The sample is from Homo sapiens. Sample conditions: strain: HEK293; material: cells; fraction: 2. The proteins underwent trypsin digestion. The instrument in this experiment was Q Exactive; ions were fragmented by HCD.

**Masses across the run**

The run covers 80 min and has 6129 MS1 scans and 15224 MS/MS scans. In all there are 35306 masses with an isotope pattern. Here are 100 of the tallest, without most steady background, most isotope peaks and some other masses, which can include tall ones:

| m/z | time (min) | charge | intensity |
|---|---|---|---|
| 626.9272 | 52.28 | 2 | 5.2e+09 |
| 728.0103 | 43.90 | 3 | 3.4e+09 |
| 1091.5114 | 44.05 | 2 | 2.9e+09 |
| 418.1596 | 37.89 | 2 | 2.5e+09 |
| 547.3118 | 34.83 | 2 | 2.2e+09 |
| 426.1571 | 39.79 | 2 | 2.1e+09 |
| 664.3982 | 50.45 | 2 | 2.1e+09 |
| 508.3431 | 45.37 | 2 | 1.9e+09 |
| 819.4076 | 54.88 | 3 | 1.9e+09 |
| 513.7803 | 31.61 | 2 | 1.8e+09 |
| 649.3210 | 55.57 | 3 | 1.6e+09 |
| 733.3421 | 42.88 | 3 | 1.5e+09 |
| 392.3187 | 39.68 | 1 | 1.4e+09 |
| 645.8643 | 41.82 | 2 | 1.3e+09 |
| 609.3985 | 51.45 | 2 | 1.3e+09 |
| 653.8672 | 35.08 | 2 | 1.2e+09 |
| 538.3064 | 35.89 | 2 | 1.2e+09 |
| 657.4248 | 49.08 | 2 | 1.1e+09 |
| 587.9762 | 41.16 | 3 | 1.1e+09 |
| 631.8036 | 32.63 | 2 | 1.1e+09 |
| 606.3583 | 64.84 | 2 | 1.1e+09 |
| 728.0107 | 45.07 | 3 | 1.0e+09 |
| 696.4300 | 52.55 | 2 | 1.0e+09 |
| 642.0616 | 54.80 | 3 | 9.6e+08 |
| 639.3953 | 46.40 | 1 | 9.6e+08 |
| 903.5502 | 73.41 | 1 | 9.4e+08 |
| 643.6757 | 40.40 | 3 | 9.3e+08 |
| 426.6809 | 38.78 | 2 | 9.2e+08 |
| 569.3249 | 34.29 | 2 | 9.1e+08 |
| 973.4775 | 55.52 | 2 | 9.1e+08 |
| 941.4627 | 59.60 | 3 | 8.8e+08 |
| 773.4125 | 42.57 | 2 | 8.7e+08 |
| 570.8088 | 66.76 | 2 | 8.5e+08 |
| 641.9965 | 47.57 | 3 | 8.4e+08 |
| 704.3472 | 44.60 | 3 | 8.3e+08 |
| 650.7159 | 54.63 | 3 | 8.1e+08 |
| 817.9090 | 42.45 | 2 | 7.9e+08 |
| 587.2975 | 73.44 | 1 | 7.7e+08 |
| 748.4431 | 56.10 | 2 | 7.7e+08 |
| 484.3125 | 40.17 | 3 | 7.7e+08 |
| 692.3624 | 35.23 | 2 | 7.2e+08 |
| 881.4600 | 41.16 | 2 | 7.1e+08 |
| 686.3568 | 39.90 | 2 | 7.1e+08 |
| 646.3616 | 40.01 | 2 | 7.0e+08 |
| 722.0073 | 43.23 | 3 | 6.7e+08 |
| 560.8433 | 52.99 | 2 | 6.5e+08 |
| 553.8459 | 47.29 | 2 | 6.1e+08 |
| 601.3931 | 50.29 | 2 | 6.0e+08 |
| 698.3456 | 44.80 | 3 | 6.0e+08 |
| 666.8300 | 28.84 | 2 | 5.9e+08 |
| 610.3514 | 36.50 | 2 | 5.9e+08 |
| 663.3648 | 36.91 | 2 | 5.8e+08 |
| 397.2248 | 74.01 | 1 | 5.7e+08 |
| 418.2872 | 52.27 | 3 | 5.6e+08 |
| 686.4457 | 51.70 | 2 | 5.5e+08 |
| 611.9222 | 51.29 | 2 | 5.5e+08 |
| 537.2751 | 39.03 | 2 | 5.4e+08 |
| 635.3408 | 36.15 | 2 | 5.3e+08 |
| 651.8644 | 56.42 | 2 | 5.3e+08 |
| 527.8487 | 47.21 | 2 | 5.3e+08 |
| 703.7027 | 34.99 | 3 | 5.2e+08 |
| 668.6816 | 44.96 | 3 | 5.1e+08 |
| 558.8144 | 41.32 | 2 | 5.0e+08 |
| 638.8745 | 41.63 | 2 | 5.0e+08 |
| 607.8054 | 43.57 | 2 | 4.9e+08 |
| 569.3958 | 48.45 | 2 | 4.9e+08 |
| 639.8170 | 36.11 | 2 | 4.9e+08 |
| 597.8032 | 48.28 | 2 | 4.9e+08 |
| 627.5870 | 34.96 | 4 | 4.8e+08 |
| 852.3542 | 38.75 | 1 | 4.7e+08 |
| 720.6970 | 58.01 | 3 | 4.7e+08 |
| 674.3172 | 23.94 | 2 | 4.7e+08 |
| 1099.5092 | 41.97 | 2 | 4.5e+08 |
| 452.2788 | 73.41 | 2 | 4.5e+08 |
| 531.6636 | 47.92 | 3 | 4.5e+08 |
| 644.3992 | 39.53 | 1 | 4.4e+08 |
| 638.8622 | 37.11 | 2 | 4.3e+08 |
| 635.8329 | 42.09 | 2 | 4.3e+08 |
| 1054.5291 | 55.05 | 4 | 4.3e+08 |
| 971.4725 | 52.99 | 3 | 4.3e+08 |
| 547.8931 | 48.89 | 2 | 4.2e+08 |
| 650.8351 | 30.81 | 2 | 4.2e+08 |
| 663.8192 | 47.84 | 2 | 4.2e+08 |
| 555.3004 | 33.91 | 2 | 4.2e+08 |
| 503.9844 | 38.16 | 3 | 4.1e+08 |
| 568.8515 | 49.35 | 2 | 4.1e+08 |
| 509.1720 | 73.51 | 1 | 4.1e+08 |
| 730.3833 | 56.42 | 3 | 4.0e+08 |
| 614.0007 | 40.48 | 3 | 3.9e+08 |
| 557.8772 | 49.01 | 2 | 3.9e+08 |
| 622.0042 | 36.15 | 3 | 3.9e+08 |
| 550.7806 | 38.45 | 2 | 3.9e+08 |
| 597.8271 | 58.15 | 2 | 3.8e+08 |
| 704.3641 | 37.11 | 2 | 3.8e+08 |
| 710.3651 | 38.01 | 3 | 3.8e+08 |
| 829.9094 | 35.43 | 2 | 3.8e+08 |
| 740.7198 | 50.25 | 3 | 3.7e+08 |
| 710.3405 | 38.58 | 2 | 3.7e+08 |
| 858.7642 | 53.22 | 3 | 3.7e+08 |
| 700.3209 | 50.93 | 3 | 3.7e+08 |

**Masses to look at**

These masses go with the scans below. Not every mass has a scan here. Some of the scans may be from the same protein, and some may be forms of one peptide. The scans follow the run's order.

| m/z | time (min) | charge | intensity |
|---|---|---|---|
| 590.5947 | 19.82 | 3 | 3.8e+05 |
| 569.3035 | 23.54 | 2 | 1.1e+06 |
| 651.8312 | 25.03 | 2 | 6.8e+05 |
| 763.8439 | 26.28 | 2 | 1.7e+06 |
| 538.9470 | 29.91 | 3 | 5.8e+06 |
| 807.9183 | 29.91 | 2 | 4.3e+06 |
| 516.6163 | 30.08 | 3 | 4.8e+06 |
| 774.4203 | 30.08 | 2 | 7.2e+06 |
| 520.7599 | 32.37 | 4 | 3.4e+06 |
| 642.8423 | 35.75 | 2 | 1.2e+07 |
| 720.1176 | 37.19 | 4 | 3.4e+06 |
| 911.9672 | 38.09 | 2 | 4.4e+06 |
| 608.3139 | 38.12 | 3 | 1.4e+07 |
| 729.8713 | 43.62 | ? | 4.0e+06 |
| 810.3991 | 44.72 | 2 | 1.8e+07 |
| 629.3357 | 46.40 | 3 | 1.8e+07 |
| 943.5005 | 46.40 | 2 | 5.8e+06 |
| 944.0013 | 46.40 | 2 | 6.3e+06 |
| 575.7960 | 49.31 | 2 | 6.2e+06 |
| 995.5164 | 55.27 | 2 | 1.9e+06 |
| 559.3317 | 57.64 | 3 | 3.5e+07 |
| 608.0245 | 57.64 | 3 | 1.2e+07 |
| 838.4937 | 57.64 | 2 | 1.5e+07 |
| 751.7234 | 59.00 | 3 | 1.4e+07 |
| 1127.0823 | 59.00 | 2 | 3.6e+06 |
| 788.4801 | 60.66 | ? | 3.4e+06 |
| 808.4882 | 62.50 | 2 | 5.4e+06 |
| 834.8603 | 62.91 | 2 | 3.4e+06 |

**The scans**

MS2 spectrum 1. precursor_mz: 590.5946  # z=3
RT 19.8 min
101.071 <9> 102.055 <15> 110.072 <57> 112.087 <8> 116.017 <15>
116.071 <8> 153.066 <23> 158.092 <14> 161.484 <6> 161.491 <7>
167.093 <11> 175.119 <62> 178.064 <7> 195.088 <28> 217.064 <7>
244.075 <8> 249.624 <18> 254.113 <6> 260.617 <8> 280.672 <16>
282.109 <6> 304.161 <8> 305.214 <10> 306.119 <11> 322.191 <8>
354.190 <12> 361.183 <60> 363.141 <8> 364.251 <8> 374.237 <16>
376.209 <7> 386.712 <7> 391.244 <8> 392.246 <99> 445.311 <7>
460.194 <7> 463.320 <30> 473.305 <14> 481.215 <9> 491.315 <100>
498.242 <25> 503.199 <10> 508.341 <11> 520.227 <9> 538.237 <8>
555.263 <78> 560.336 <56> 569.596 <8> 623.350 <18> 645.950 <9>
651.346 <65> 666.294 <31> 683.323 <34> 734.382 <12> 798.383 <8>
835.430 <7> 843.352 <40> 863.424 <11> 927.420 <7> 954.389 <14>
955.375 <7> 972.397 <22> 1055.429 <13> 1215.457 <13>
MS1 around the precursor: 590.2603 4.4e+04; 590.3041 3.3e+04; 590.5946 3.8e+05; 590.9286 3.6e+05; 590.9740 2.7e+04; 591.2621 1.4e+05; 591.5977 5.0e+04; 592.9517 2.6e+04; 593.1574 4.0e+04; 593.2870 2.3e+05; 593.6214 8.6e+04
Rank 1: (+304.21)-SVC(+57.02)M(+15.99)EC(+57.02)QGHGER
Match confidence: 0.99
Matched peaks: 491.315 b2; 392.246 b1; 555.263 y5; 651.346 b3; 175.119 y1; 361.183 y3; 110.072 imm. H; 843.352 y7; 683.323 y6; 666.294 y6-NH3; 463.320 a2; 195.088 internal-GH; 498.242 y4; 972.397 y8; 623.350 a3; 249.624 y4²⁺; 102.055 imm. E; 954.389 y8-H2O; 158.092 y1-NH3; 473.305 b2-H2O; 1055.429 y9-CH4SO; 1215.457 y10-CH4SO; 734.382 b4-CH4SO; 167.093 internal-GH-CO; 863.424 b5-CH4SO; 305.214 cleaved tag; 101.071 imm. Q; 481.215 y4-NH3; 538.237 y5-NH3; 364.251 a1; 112.087 imm. R-NH3; 798.383 b4; 304.161 y2; 927.420 b5; 955.375 y8-NH3

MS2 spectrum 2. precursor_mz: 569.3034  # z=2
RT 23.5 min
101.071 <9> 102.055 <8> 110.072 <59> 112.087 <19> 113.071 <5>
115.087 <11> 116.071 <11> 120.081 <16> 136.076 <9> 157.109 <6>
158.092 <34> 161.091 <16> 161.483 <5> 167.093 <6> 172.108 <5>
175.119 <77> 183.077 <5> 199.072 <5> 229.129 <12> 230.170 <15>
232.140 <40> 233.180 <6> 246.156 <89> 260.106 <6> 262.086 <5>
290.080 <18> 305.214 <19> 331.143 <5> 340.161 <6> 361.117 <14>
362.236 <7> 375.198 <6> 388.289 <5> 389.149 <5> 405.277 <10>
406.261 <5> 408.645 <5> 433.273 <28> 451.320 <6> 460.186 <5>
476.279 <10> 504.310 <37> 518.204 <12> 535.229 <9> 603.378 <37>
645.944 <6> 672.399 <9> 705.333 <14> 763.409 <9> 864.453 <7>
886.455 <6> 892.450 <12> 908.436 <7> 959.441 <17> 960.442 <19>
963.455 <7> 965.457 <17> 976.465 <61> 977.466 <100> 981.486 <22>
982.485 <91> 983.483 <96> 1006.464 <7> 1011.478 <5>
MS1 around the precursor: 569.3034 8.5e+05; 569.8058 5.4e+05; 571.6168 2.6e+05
Rank 1: (+304.21)-QAVC(+57.02)EAR
Match confidence: 0.99
Matched peaks: 246.156 y2; 175.119 y1; 603.378 b3; 504.310 b2; 158.092 y1-NH3; 433.273 b1; 112.087 imm. R-NH3; 305.214 cleaved tag; 361.117 internal-C(+57.02)EA; 705.333 y6; 229.129 y2-NH3; 892.450 b5; 518.204 y4-NH3; 405.277 a1; 101.071 imm. Q; 535.229 y4; 763.409 b4; 102.055 imm. E; 864.453 a5; 157.109 y1-H2O; 375.198 y3; 331.143 internal-AVC(+57.02); 389.149 internal-VC(+57.02)E; 460.186 internal-AVC(+57.02)E

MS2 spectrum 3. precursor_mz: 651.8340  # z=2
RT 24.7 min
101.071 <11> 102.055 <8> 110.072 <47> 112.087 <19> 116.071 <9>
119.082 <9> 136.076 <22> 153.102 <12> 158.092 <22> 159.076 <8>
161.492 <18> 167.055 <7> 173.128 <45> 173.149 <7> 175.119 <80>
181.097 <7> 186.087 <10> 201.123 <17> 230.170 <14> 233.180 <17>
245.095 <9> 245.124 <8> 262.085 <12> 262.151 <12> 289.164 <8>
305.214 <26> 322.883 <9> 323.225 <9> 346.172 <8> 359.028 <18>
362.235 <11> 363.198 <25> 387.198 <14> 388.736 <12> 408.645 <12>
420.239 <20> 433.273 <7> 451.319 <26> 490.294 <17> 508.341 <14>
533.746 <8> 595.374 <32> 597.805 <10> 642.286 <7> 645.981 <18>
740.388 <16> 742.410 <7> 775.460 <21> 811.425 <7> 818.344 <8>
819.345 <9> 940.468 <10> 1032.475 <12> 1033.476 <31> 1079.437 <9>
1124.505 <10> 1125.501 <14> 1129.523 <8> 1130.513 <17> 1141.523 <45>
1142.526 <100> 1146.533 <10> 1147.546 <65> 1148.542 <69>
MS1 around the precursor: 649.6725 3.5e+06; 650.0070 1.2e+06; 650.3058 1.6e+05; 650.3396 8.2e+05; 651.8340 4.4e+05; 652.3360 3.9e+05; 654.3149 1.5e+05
Rank 1: (+304.21)-GQYSAETSR
Match confidence: 0.95
Matched peaks: 175.119 y1; 305.214 cleaved tag; 363.198 y3; 136.076 imm. Y; 158.092 y1-NH3; 112.087 imm. R-NH3; 490.294 b2; 740.388 b4; 262.151 y2; 362.235 b1; 101.071 imm. Q; 940.468 b6; 346.172 y3-NH3; 245.124 y2-NH3; 102.055 imm. E; 811.425 b5

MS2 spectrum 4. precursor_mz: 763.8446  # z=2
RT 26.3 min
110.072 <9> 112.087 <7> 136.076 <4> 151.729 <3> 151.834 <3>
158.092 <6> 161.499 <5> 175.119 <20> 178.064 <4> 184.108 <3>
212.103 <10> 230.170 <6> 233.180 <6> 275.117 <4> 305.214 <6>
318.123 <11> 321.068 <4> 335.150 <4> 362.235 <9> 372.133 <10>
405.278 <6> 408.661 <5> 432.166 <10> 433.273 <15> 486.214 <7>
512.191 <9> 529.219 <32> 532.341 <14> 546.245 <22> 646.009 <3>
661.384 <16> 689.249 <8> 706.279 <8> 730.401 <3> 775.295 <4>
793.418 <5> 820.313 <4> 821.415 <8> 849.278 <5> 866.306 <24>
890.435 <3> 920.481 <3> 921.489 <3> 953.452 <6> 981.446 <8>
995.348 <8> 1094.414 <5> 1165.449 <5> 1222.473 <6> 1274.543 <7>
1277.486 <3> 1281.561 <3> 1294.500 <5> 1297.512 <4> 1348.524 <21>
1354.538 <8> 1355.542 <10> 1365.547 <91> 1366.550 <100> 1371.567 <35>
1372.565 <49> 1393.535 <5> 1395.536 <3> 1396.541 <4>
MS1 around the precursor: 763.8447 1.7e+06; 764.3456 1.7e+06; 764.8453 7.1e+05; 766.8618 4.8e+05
Rank 1: (+304.21)-GAVEC(+57.02)C(+57.02)PNC(+57.02)R
Match confidence: 0.99
Matched peaks: 529.219 y4-NH3; 866.306 y6; 546.245 y4; 175.119 y1; 661.384 b4; 433.273 b2; 532.341 b3; 318.123 y2-NH3; 372.133 internal-C(+57.02)PN; 432.166 y3-NH3; 362.235 b1; 706.279 y5; 821.415 b5; 981.446 b6; 689.249 y5-NH3; 995.348 y7; 112.087 imm. R-NH3; 953.452 a6; 405.278 a2; 158.092 y1-NH3; 305.214 cleaved tag; 1165.449 y9; 1094.414 y8; 793.418 a5; 849.278 y6-NH3; 335.150 y2

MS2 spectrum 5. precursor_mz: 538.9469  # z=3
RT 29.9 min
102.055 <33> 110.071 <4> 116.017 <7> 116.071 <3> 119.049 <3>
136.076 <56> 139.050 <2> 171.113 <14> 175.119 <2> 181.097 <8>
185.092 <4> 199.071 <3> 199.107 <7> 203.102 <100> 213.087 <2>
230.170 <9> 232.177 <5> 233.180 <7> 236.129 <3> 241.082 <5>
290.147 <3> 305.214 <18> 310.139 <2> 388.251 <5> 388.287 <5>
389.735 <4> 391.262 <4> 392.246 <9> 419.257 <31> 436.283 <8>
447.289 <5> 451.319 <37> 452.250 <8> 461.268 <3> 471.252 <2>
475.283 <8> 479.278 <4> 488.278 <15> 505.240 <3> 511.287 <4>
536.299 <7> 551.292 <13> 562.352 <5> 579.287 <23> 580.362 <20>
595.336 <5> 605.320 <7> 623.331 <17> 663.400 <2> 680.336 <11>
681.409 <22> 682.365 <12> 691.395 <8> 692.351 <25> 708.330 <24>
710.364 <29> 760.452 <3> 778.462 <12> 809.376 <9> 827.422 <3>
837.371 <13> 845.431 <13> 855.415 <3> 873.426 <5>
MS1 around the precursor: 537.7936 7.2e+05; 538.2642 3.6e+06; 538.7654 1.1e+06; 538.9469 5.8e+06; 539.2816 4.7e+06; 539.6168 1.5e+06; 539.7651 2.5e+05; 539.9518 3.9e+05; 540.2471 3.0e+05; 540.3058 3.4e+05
Rank 1: (+304.21)-NC(+57.02)EEPTEK(+304.21)
Match confidence: 0.99
Matched peaks: 451.319 y1; 102.055 imm. E; 419.257 b1; 708.330 b3; 579.287 b2; 681.409 y3; 580.362 y2; 305.214 cleaved tag; 837.371 b4; 551.292 a2; 778.462 y4; 680.336 a3; 809.376 a4; 562.352 y2-H2O; 389.735 y4²⁺; 391.262 a1; 760.452 y4-H2O; 663.400 y3-H2O

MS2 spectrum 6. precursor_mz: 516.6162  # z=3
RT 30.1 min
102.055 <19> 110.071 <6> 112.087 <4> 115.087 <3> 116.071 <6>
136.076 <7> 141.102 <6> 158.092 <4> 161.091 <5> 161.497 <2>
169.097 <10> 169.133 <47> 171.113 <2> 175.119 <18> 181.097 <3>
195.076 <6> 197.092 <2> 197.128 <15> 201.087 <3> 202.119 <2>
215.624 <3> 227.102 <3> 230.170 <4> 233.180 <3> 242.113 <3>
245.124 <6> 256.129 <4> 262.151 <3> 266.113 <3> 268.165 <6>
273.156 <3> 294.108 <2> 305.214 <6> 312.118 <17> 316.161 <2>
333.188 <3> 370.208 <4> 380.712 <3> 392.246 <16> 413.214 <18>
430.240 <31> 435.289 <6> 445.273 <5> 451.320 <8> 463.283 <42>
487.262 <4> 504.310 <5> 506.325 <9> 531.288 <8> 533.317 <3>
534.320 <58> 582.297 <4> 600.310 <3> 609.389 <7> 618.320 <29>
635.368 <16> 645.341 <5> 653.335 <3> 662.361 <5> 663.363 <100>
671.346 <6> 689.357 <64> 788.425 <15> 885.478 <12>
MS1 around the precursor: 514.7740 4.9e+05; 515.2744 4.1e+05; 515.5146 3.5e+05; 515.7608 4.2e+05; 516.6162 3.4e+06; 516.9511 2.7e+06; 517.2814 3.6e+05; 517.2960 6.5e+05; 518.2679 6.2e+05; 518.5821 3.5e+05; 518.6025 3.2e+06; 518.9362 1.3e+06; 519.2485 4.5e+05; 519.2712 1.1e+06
Rank 1: (+304.21)-SAAEPVASTPASR
Match confidence: 0.99
Matched peaks: 663.363 b4; 689.357 y7; 534.320 b3; 169.133 internal-PV-CO; 463.283 b2; 430.240 y4; 618.320 y6; 102.055 imm. E; 175.119 y1; 413.214 y4-NH3; 635.368 a4; 392.246 b1; 197.128 internal-PV; 788.425 y8; 885.478 y9; 169.097 internal-PA; 506.325 a3; 531.288 y5; 268.165 internal-PVA; 671.346 y7-H2O; 305.214 cleaved tag; 245.124 y2-NH3; 435.289 a2; 141.102 internal-PA-CO; 445.273 b2-H2O; 158.092 y1-NH3; 256.129 internal-PAS; 112.087 imm. R-NH3; 215.624 y4²⁺; 201.087 internal-AE; 333.188 y3; 262.151 y2; 600.310 y6-H2O; 227.102 internal-EP; 316.161 y3-NH3; 171.113 internal-VA

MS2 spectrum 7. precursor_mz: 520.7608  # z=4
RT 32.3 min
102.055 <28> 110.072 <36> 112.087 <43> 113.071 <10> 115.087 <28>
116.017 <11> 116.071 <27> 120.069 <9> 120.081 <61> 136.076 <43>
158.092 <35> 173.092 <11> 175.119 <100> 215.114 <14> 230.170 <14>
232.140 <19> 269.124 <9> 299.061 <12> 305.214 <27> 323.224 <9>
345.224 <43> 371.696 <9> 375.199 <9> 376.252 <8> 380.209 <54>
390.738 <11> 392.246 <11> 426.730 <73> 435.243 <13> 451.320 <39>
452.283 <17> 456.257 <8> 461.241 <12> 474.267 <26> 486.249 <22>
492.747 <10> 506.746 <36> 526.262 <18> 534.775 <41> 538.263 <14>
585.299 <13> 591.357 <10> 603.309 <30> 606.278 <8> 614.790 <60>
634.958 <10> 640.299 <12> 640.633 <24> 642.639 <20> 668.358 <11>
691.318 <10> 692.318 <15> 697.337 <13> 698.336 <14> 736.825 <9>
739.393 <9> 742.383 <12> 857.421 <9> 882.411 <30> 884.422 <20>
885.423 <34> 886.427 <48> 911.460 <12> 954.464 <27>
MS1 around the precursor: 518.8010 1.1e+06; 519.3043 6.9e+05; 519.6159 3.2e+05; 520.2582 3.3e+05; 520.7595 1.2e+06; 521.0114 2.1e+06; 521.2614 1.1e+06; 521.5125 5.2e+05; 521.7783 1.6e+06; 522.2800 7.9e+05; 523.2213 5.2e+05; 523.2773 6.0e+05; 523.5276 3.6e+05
Rank 1: (+304.21)-FREDC(+57.02)PPDREELGR
Match confidence: 0.99
Matched peaks: 175.119 y1; 426.730 b4²⁺; 120.081 imm. F; 614.790 y10²⁺; 380.209 y6²⁺; 345.224 y3; 112.087 imm. R-NH3; 534.775 y9²⁺; 506.746 b5²⁺; 158.092 y1-NH3; 603.309 y5; 102.055 imm. E; 954.464 y8-NH3; 305.214 cleaved tag; 474.267 y4; 486.249 y8²⁺; 232.140 y2; 526.262 y9-NH3²⁺; 452.283 b1; 215.114 y2-NH3; 585.299 y5-H2O; 742.383 y6-NH3; 591.357 b2-NH3; 371.696 y6-NH3²⁺; 736.825 y12²⁺; 606.278 y10-NH3²⁺; 456.257 y4-H2O

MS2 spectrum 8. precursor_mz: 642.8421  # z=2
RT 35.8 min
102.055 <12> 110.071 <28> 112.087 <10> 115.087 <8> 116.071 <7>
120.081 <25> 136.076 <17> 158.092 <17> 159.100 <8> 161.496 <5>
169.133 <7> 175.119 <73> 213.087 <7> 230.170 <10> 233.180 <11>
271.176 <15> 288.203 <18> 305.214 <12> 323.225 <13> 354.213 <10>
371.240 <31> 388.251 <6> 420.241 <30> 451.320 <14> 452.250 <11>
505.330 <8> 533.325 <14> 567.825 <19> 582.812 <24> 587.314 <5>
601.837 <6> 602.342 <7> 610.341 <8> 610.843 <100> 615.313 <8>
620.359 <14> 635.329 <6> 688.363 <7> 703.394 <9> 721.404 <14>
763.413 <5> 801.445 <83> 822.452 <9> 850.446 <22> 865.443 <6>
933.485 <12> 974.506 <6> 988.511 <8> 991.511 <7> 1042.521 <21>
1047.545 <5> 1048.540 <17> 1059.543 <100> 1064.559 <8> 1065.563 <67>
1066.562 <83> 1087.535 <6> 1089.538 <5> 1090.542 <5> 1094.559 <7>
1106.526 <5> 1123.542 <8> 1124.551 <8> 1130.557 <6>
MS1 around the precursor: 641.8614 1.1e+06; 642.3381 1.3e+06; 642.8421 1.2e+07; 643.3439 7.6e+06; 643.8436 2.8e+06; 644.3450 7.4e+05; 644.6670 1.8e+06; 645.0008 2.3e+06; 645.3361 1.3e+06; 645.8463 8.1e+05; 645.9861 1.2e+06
Rank 1: (+304.21)-DISTEM(+15.99)IR
Match confidence: 0.99
Matched peaks: 610.843 precursor-CH4SO²⁺; 801.445 y7-CH4SO; 175.119 y1; 371.240 y3-CH4SO; 420.241 b1; 850.446 b5; 288.203 y2; 158.092 y1-NH3; 271.176 y2-NH3; 533.325 b2; 721.404 b4; 620.359 b3; 102.055 imm. E; 933.485 b6-CH4SO; 305.214 cleaved tag; 112.087 imm. R-NH3; 703.394 b4-H2O; 822.452 a5; 505.330 a2; 688.363 y6-CH4SO; 602.342 b3-H2O; 865.443 y7

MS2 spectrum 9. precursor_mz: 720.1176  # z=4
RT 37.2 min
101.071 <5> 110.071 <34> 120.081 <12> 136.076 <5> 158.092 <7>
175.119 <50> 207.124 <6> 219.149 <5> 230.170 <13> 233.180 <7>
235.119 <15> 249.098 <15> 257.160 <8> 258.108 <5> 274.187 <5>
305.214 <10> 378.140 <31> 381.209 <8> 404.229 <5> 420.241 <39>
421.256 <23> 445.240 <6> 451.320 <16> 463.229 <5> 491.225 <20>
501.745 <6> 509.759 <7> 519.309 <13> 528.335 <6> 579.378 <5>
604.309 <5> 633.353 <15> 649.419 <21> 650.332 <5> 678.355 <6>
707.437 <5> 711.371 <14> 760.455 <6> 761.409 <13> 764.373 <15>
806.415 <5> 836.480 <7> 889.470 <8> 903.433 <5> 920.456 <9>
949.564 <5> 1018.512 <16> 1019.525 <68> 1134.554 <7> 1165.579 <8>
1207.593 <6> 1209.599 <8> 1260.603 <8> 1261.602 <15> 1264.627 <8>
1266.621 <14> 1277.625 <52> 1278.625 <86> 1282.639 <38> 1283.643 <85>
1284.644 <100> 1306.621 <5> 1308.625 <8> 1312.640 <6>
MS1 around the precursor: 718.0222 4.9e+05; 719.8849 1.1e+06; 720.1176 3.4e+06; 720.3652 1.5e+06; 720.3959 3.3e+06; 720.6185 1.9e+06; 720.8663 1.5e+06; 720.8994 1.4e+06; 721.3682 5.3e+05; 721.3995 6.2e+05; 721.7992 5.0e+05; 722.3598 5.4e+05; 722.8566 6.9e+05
Rank 1: (+304.21)-DTENHTSVDGYTEPHIQPTK(+304.21)
Match confidence: 0.90
Matched peaks: 420.241 b1; 110.071 imm. H; 649.419 y3; 451.320 y1; 764.373 b4; 305.214 cleaved tag; 760.455 y4-NH3; 501.745 b6²⁺; 650.332 b3; 101.071 imm. Q; 136.076 imm. Y

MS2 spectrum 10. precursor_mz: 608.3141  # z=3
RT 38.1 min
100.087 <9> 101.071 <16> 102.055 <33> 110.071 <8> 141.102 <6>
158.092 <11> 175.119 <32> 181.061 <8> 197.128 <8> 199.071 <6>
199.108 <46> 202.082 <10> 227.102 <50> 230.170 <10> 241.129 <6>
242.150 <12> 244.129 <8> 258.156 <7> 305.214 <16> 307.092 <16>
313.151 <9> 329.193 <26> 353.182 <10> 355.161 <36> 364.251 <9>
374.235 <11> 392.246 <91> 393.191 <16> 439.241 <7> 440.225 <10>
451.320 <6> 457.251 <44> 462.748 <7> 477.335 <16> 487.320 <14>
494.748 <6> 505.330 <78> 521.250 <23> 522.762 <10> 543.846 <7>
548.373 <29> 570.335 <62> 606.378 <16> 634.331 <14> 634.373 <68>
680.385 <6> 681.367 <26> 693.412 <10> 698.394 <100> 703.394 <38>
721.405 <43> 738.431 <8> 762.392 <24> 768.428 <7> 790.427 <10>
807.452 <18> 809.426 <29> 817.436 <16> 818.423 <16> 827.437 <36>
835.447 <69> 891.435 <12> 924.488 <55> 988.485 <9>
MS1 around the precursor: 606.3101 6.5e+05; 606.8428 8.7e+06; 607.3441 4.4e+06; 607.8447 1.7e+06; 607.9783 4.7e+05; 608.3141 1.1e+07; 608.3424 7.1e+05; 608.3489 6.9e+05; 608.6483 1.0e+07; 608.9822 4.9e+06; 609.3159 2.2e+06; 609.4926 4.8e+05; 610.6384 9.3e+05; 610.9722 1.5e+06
Rank 1: (+304.21)-SLESNPEQLQAM(+15.99)R
Match confidence: 0.99
Matched peaks: 698.394 y6-CH4SO; 392.246 b1; 505.330 b2; 835.447 b5; 634.373 b3; 570.335 y5-CH4SO; 924.488 y8-CH4SO; 227.102 internal-PE; 199.108 internal-PE-CO; 457.251 y4-CH4SO; 721.405 b4; 703.394 b4-H2O; 355.161 internal-PEQ; 827.437 y7-CH4SO; 102.055 imm. E; 175.119 y1; 329.193 y3-CH4SO; 762.392 y6; 521.250 y4; 807.452 a5; 101.071 imm. Q; 606.378 a3; 818.423 b5-NH3; 393.191 y3; 817.436 b5-H2O; 305.214 cleaved tag; 477.335 a2; 487.320 b2-H2O; 634.331 y5; 891.435 y7; 242.150 internal-QL; 158.092 y1-NH3; 202.082 internal-SN; 693.412 a4; 988.485 y8; 364.251 a1; 258.156 y2-CH4SO; 462.748 y8-CH4SO²⁺; 494.748 y8²⁺

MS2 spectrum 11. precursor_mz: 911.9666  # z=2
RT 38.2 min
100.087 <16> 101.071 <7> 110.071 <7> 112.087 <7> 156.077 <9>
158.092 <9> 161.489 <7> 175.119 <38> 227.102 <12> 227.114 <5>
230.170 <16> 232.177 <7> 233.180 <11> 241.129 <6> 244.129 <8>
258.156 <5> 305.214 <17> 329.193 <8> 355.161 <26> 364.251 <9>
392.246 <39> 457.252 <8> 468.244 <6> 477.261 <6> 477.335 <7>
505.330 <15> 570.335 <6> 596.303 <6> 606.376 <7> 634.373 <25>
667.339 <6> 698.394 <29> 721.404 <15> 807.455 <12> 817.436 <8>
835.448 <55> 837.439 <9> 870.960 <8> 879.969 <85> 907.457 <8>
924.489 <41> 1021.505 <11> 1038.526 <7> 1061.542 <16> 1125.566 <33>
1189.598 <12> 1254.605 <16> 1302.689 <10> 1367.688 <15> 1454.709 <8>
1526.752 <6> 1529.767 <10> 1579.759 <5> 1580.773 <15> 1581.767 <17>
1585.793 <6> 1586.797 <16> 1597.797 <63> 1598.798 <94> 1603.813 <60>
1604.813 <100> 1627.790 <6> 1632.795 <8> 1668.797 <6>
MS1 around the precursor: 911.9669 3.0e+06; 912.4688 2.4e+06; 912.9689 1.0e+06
The same neutral mass as scan 10, in a different charge state and at about the same time. Shared peaks include that scan's b1, b2, b3, b4, b5 and y1.
Rank 1: (+304.21)-SLESNPEQLQAM(+15.99)R
Match confidence: 0.99
Matched peaks: 879.969 precursor-CH4SO²⁺; 835.448 b5; 924.489 y8-CH4SO; 392.246 b1; 175.119 y1; 1125.566 y10-CH4SO; 698.394 y6-CH4SO; 355.161 internal-PEQ; 634.373 b3; 305.214 cleaved tag; 1254.605 y11-CH4SO; 1061.542 b7; 721.404 b4; 1367.688 y12-CH4SO; 505.330 b2; 1189.598 b8; 807.455 a5; 1302.689 b9; 158.092 y1-NH3; 364.251 a1; 329.193 y3-CH4SO; 457.252 y4-CH4SO; 817.436 b5-H2O; 606.376 a3; 101.071 imm. Q; 1038.526 y9-CH4SO; 477.335 a2; 112.087 imm. R-NH3; 468.244 internal-PEQL; 667.339 internal-PEQLQA; 596.303 internal-PEQLQ; 570.335 y5-CH4SO; 258.156 y2-CH4SO

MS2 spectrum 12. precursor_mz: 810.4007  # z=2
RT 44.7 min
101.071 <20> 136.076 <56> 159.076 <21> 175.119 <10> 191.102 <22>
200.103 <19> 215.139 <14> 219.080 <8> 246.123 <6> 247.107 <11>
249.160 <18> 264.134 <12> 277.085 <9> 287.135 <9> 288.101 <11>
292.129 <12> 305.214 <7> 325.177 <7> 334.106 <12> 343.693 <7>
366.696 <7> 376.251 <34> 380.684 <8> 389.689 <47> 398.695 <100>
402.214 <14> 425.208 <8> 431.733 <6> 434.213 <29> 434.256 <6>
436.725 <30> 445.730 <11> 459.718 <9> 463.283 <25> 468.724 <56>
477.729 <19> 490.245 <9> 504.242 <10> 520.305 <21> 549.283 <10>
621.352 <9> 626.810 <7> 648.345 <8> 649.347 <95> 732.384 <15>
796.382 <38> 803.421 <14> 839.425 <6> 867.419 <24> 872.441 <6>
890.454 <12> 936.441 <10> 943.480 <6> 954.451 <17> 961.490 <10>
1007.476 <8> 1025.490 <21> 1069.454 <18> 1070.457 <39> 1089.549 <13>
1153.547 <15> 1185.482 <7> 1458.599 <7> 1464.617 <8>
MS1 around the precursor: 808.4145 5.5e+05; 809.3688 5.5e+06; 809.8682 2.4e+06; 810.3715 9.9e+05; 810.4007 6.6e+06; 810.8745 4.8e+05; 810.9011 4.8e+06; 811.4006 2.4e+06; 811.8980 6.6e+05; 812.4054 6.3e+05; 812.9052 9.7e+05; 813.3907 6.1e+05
Rank 1: (+304.21)-ASGEM(+15.99)ASAQYITA
Match confidence: 0.99
Matched peaks: 649.347 b4; 136.076 imm. Y; 796.382 b5; 376.251 b1; 463.283 b2; 867.419 b6; 191.102 y2; 520.305 b3; 1025.490 b8; 101.071 imm. Q; 954.451 b7; 732.384 b5-CH4SO; 1153.547 b9; 803.421 b6-CH4SO; 1089.549 b9-CH4SO; 334.106 internal-GEM(+15.99); 890.454 b7-CH4SO; 936.441 b7-H2O; 961.490 b8-CH4SO; 287.135 internal-SAQ; 621.352 a4; 1007.476 b8-H2O; 305.214 cleaved tag; 839.425 a6

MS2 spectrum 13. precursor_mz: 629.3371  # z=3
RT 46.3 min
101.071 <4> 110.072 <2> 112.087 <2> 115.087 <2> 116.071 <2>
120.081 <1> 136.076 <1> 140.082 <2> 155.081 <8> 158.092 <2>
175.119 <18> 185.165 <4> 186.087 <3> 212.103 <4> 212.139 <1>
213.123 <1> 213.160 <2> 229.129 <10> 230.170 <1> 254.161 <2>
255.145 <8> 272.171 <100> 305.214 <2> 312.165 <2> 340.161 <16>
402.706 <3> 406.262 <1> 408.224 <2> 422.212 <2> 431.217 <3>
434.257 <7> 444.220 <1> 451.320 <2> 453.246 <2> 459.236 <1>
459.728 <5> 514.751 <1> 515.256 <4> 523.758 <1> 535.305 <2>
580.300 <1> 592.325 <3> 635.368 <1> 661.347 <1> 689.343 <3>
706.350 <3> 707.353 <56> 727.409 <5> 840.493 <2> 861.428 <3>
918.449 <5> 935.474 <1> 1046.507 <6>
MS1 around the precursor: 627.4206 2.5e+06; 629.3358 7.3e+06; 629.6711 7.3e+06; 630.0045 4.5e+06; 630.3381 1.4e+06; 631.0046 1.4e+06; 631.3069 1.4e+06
Rank 1: (+304.21)-ETGDPGGQLVLAGDPR
Match confidence: 0.99
Matched peaks: 272.171 y2; 707.353 b4; 175.119 y1; 340.161 internal-PGGQ; 255.145 y2-NH3; 155.081 internal-PG; 434.257 b1; 1046.507 b8; 918.449 b7; 727.409 y7; 212.103 internal-PGG; 101.071 imm. Q; 515.256 y5; 185.165 internal-LV-CO; 861.428 b6; 592.325 b3; 186.087 internal-GQ; 689.343 b4-H2O; 254.161 y2-H2O; 840.493 y8; 213.160 internal-LV; 158.092 y1-NH3; 535.305 b2; 112.087 imm. R-NH3; 305.214 cleaved tag; 453.246 internal-PGGQL; 444.220 y4; 406.262 a1

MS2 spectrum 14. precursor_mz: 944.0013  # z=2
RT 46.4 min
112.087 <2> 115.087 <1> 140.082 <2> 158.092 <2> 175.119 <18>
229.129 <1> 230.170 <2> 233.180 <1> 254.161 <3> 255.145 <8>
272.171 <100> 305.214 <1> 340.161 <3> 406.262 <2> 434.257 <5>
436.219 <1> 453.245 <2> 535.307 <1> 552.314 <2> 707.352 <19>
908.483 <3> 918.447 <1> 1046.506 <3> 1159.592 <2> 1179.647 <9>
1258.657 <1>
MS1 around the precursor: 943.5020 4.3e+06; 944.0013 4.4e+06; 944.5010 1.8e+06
Rank 1: (+304.21)-ETGDPGGQLVLAGDPR selected as M+1
Match confidence: 0.99
Matched peaks: 272.171 y2; 707.352 b4; 175.119 y1; 1179.647 y12; 255.145 y2-NH3; 434.257 b1; 340.161 internal-PGGQ; 254.161 y2-H2O; 1046.506 b8; 158.092 y1-NH3; 552.314 internal-PGGQLV; 453.245 internal-PGGQL; 1159.592 b9; 406.262 a1; 112.087 imm. R-NH3; 535.307 b2; 1258.657 b10; 305.214 cleaved tag; 918.447 b7

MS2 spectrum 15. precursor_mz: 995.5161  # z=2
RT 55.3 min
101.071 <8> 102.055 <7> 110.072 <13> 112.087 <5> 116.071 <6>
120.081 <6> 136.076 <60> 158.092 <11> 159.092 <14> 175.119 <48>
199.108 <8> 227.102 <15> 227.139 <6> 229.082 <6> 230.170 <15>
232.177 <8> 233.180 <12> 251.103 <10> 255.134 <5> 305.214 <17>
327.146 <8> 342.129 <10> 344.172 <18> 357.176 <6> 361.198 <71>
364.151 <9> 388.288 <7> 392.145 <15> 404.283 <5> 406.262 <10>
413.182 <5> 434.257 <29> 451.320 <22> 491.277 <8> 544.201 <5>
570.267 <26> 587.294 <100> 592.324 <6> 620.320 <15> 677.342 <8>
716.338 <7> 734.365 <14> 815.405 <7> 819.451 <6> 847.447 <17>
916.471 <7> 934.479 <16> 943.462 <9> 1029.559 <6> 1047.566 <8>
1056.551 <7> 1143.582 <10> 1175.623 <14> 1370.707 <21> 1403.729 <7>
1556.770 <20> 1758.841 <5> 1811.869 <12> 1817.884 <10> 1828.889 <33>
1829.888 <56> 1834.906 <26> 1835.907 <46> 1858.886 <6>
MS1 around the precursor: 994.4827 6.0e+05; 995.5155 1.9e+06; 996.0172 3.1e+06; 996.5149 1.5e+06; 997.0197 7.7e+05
Rank 1: (+304.21)-EGEGGLSLQVEPEWR
Match confidence: 0.99
Matched peaks: 587.294 y4; 361.198 y2; 175.119 y1; 434.257 b1; 570.267 y4-NH3; 1370.707 y12; 1556.770 y14; 344.172 y2-NH3; 305.214 cleaved tag; 847.447 b6; 934.479 b7; 620.320 b3; 227.102 internal-EP; 159.092 imm. W; 1175.623 b9; 734.365 b5; 158.092 y1-NH3; 406.262 a1; 1143.582 y9; 943.462 y7; 199.108 internal-EP-CO; 101.071 imm. Q; 491.277 b2; 1047.566 b8; 677.342 b4; 716.338 y5; 916.471 b7-H2O; 102.055 imm. E; 815.405 y6; 1403.729 b11; 1056.551 y8; 819.451 a6; 357.176 internal-QVE; 592.324 a3; 1029.559 b8-H2O; 112.087 imm. R-NH3; 413.182 internal-PEW

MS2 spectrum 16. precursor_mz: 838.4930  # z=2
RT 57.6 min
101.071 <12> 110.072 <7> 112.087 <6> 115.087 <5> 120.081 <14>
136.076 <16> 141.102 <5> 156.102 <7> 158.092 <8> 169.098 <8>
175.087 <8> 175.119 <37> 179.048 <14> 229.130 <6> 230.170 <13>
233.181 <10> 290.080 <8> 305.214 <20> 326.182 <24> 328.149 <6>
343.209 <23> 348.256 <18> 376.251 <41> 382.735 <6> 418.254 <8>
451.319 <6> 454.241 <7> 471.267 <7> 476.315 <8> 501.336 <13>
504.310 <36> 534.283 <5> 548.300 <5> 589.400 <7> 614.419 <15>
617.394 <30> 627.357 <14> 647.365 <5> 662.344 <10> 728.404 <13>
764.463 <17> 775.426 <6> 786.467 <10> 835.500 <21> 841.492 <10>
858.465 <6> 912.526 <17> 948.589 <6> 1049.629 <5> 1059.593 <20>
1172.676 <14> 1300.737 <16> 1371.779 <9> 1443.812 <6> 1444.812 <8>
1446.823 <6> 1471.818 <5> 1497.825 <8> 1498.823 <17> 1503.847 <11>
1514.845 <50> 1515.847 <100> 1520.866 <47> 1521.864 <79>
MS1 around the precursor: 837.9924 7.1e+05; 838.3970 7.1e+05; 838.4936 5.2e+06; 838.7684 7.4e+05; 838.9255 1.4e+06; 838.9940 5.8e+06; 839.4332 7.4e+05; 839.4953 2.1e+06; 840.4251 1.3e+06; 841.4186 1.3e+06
Rank 1: (+304.21)-AQLFALTGVQPAR
Match confidence: 0.99
Matched peaks: 376.251 b1; 175.119 y1; 504.310 b2; 617.394 b3; 326.182 y3-NH3; 343.209 y3; 835.500 b5; 1059.593 y10; 305.214 cleaved tag; 348.256 a1; 764.463 b4; 912.526 y9; 1300.737 y12; 1172.676 y11; 627.357 y6; 120.081 imm. F; 728.404 y7; 101.071 imm. Q; 841.492 y8; 169.098 internal-PA; 158.092 y1-NH3; 476.315 a2; 589.400 a3; 471.267 y4; 454.241 y4-NH3; 229.130 y2-NH3; 112.087 imm. R-NH3; 948.589 b6; 1049.629 b7; 141.102 internal-PA-CO

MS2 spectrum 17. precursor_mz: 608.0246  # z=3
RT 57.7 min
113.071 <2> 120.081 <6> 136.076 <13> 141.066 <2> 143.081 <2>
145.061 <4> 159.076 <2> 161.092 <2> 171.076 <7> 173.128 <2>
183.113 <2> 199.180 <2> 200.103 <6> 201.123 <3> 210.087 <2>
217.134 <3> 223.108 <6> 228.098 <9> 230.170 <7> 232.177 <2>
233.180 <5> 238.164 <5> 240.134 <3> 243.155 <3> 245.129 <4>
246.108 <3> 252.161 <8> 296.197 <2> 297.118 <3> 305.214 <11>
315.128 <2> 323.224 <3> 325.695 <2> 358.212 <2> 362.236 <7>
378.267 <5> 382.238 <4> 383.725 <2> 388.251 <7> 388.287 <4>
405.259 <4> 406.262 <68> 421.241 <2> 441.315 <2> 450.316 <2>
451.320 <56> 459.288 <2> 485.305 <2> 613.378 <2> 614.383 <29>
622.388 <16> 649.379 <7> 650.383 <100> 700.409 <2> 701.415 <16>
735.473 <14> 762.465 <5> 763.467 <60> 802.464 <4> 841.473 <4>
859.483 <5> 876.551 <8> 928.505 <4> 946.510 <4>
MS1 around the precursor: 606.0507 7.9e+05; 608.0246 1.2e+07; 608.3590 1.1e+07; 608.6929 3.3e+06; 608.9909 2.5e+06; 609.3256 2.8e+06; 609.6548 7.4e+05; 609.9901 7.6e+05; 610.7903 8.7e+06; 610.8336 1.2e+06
Rank 1: (+304.21)-TPFLLSGTSYK(+304.21)
Match confidence: 0.99
Matched peaks: 650.383 b3; 406.262 b1; 763.467 b4; 451.320 y1; 614.383 y2; 622.388 a3; 701.415 y3; 735.473 a4; 136.076 imm. Y; 305.214 cleaved tag; 228.098 internal-SGT-H2O; 876.551 b5; 120.081 imm. F; 859.483 y5; 378.267 a1; 946.510 y6; 928.505 y6-H2O; 841.473 y5-H2O; 802.464 y4; 145.061 internal-SG; 245.129 internal-PF; 201.123 internal-LS; 246.108 internal-SGT; 217.134 internal-PF-CO; 159.076 internal-GT; 183.113 internal-LS-H2O; 358.212 internal-PFL; 141.066 internal-GT-H2O; 485.305 b2-H2O; 173.128 internal-LS-CO; 421.241 y5-H2O²⁺

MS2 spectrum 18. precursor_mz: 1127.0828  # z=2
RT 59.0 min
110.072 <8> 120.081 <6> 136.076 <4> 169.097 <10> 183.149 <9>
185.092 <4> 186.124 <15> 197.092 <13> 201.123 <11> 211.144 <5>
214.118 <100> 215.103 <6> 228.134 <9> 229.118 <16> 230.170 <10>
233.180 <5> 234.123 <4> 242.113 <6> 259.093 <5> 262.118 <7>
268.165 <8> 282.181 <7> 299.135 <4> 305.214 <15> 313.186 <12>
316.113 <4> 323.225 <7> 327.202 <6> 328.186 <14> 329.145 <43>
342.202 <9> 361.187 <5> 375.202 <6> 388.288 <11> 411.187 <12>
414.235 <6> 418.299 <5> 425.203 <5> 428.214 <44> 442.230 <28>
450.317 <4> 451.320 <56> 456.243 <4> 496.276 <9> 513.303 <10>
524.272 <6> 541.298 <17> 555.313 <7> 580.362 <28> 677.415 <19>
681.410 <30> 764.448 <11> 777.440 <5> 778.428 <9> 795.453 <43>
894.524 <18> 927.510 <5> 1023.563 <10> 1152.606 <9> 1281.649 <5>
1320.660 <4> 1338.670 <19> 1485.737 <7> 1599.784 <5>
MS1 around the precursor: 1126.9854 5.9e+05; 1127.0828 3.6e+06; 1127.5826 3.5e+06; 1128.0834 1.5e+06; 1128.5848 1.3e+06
Rank 1: VNVDIINFGEEEVNTEK(+304.21)
Match confidence: 0.99
Matched peaks: 214.118 b2; 451.320 y1; 428.214 b4; 329.145 internal-NVD; 795.453 y4; 681.410 y3; 580.362 y2; 442.230 internal-NVDI; 1338.670 y9; 894.524 y5; 541.298 b5; 229.118 internal-DI; 186.124 a2; 305.214 cleaved tag; 328.186 internal-VDI; 197.092 b2-NH3; 313.186 b3; 411.187 b4-NH3; 201.123 internal-DI-CO; 1023.563 y6; 513.303 a5; 228.134 internal-IN; 1152.606 y7; 342.202 internal-DII; 778.428 y4-NH3; 262.118 internal-NF; 1485.737 y10; 215.103 internal-VD; 120.081 imm. F; 375.202 internal-INF; 524.272 b5-NH3; 259.093 internal-EE; 1599.784 y11; 777.440 y4-H2O; 1281.649 y8; 316.113 internal-GEE; 234.123 internal-NF-CO; 1320.660 y9-H2O; 456.243 internal-DIIN

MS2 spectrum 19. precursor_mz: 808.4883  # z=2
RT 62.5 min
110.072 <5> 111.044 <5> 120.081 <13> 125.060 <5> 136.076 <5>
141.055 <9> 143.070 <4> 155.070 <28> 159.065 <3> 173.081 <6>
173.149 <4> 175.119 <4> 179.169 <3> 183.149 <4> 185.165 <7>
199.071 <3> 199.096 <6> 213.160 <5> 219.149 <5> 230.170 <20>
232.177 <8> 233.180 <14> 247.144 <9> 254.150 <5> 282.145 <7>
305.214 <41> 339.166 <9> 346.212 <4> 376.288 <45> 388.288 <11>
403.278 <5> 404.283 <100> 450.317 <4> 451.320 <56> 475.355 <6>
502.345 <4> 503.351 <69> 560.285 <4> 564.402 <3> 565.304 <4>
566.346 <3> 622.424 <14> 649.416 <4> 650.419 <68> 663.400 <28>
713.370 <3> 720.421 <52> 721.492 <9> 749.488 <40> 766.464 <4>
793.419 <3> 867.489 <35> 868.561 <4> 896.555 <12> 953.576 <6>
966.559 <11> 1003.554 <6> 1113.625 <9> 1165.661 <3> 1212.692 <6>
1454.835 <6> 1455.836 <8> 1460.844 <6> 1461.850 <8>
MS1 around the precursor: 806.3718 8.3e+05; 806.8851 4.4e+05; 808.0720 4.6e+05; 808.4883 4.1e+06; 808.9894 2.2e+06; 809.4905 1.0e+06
Rank 1: (+304.21)-VVFVFGPDK(+304.21)
Match confidence: 0.99
Matched peaks: 404.283 b1; 503.351 b2; 650.419 b3; 451.320 y1; 720.421 y4; 376.288 a1; 305.214 cleaved tag; 749.488 b4; 867.489 y5; 663.400 y3; 622.424 a3; 120.081 imm. F; 896.555 b5; 966.559 y6; 721.492 a4; 247.144 internal-VF; 1113.625 y7; 475.355 a2; 1212.692 y8; 953.576 b6; 219.149 internal-VF-CO; 346.212 internal-VFV; 868.561 a5; 566.346 y2; 1165.661 b8

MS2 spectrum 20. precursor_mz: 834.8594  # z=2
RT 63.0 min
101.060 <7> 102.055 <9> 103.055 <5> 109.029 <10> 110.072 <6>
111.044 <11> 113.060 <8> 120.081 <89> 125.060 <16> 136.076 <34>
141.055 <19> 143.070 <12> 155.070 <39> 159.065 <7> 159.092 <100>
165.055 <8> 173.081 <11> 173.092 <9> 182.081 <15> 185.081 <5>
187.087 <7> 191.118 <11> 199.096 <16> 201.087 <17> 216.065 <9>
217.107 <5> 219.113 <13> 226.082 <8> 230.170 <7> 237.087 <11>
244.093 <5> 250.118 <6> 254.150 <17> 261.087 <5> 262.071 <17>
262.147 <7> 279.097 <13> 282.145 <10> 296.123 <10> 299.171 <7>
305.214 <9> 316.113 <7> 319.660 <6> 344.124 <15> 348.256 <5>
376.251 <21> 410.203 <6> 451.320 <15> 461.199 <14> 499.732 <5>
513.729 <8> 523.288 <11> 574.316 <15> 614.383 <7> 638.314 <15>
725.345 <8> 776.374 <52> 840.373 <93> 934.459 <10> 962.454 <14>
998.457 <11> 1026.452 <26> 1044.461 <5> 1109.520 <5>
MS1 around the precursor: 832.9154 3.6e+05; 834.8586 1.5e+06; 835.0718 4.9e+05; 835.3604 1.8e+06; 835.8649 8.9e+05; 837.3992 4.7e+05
Rank 1: (+304.21)-AM(+15.99)DSDWFAENY
Match confidence: 0.99
Matched peaks: 159.092 imm. W; 840.373 b5; 120.081 imm. F; 776.374 b5-CH4SO; 136.076 imm. Y; 1026.452 b6; 376.251 b1; 201.087 internal-AE; 638.314 b3; 574.316 b3-CH4SO; 182.081 y1; 962.454 b6-CH4SO; 219.113 internal-FA; 279.097 y2-NH3; 998.457 a6; 191.118 internal-FA-CO; 523.288 b2; 296.123 y2; 305.214 cleaved tag; 173.092 internal-AE-CO; 102.055 imm. E; 226.082 internal-EN-H2O; 725.345 b4; 1109.520 b7-CH4SO; 244.093 internal-EN; 348.256 a1

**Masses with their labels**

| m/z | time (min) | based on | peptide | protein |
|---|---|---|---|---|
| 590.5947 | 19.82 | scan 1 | (+304.21)-SVC(+57.02)M(+15.99)EC(+57.02)QGHGER | DNAJA1 |
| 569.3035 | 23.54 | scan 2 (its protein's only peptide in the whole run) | (+304.21)-QAVC(+57.02)EAR | FBLIM1 (rests on one peptide) |
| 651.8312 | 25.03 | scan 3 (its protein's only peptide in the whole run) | (+304.21)-GQYSAETSR | SDK1 (rests on one peptide) |
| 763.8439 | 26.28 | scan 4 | (+304.21)-GAVEC(+57.02)C(+57.02)PNC(+57.02)R | DNAJA1 |
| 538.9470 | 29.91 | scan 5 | (+304.21)-NC(+57.02)EEPTEK(+304.21) | PRDX6 |
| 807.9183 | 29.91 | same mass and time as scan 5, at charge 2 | (+304.21)-NC(+57.02)EEPTEK(+304.21) | PRDX6 |
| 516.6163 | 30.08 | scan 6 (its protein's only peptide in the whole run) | (+304.21)-SAAEPVASTPASR | CSNK1E (rests on one peptide) |
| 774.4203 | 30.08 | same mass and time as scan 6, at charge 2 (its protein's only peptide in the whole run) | (+304.21)-SAAEPVASTPASR | CSNK1E (rests on one peptide) |
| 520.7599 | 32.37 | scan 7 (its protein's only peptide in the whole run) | (+304.21)-FREDC(+57.02)PPDREELGR | GFER (rests on one peptide) |
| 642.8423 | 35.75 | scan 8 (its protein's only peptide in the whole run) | (+304.21)-DISTEM(+15.99)IR | DLGAP5 (rests on one peptide) |
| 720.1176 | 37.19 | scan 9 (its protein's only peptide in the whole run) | (+304.21)-DTENHTSVDGYTEPHIQPTK(+304.21) | MARK1 (rests on one peptide) |
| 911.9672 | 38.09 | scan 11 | (+304.21)-SLESNPEQLQAM(+15.99)R | MOV10 |
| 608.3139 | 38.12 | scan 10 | (+304.21)-SLESNPEQLQAM(+15.99)R | MOV10 |
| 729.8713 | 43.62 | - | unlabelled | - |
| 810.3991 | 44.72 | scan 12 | (+304.21)-ASGEM(+15.99)ASAQYITA | USP14 |
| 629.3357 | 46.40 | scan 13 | (+304.21)-ETGDPGGQLVLAGDPR | MOV10 |
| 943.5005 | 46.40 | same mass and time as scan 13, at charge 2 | (+304.21)-ETGDPGGQLVLAGDPR | MOV10 |
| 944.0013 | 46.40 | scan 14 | (+304.21)-ETGDPGGQLVLAGDPR selected as M+1 | MOV10 |
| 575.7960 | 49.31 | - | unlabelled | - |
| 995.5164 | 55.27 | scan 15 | (+304.21)-EGEGGLSLQVEPEWR | MOV10 |
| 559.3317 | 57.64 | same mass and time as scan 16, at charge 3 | (+304.21)-AQLFALTGVQPAR | USP14 |
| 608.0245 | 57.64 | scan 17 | (+304.21)-TPFLLSGTSYK(+304.21) | HADHB |
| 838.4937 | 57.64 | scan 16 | (+304.21)-AQLFALTGVQPAR | USP14 |
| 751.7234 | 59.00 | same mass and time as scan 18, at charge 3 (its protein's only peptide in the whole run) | VNVDIINFGEEEVNTEK(+304.21) | PSMD4 (or a close relative) (rests on one peptide) |
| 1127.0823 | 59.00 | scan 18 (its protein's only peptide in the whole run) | VNVDIINFGEEEVNTEK(+304.21) | PSMD4 (or a close relative) (rests on one peptide) |
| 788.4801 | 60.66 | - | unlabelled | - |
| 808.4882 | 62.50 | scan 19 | (+304.21)-VVFVFGPDK(+304.21) | PRDX6 |
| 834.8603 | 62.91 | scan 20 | (+304.21)-AM(+15.99)DSDWFAENY | HADHB |

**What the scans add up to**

- Scans 1 and 4: 2 peptides of DnaJ homolog subfamily A member 1 (DNAJA1, P31689). These scans cover residues 145-154 and 175-186 of its 397 residues.
- Scans 5 and 19: 2 peptides of Peroxiredoxin-6 (PRDX6, P30041). These scans cover residues 90-97 and 133-141 of its 224 residues.
- Scans 10, 11, 13, 14 and 15: 3 peptides of Helicase MOV-10 (MOV10, Q9HCE1). These scans cover residues 496-508, 667-682 and 986-1000 of its 1003 residues.
- Scans 12 and 16: 2 peptides of Ubiquitin carboxyl-terminal hydrolase 14 (USP14, P54578). These scans cover residues 31-43 and 142-154 of its 494 residues.
- Scans 17 and 20: 2 peptides of Trifunctional enzyme subunit beta, mitochondrial (HADHB, P55084). These scans cover residues 62-72 and 392-402 of its 474 residues.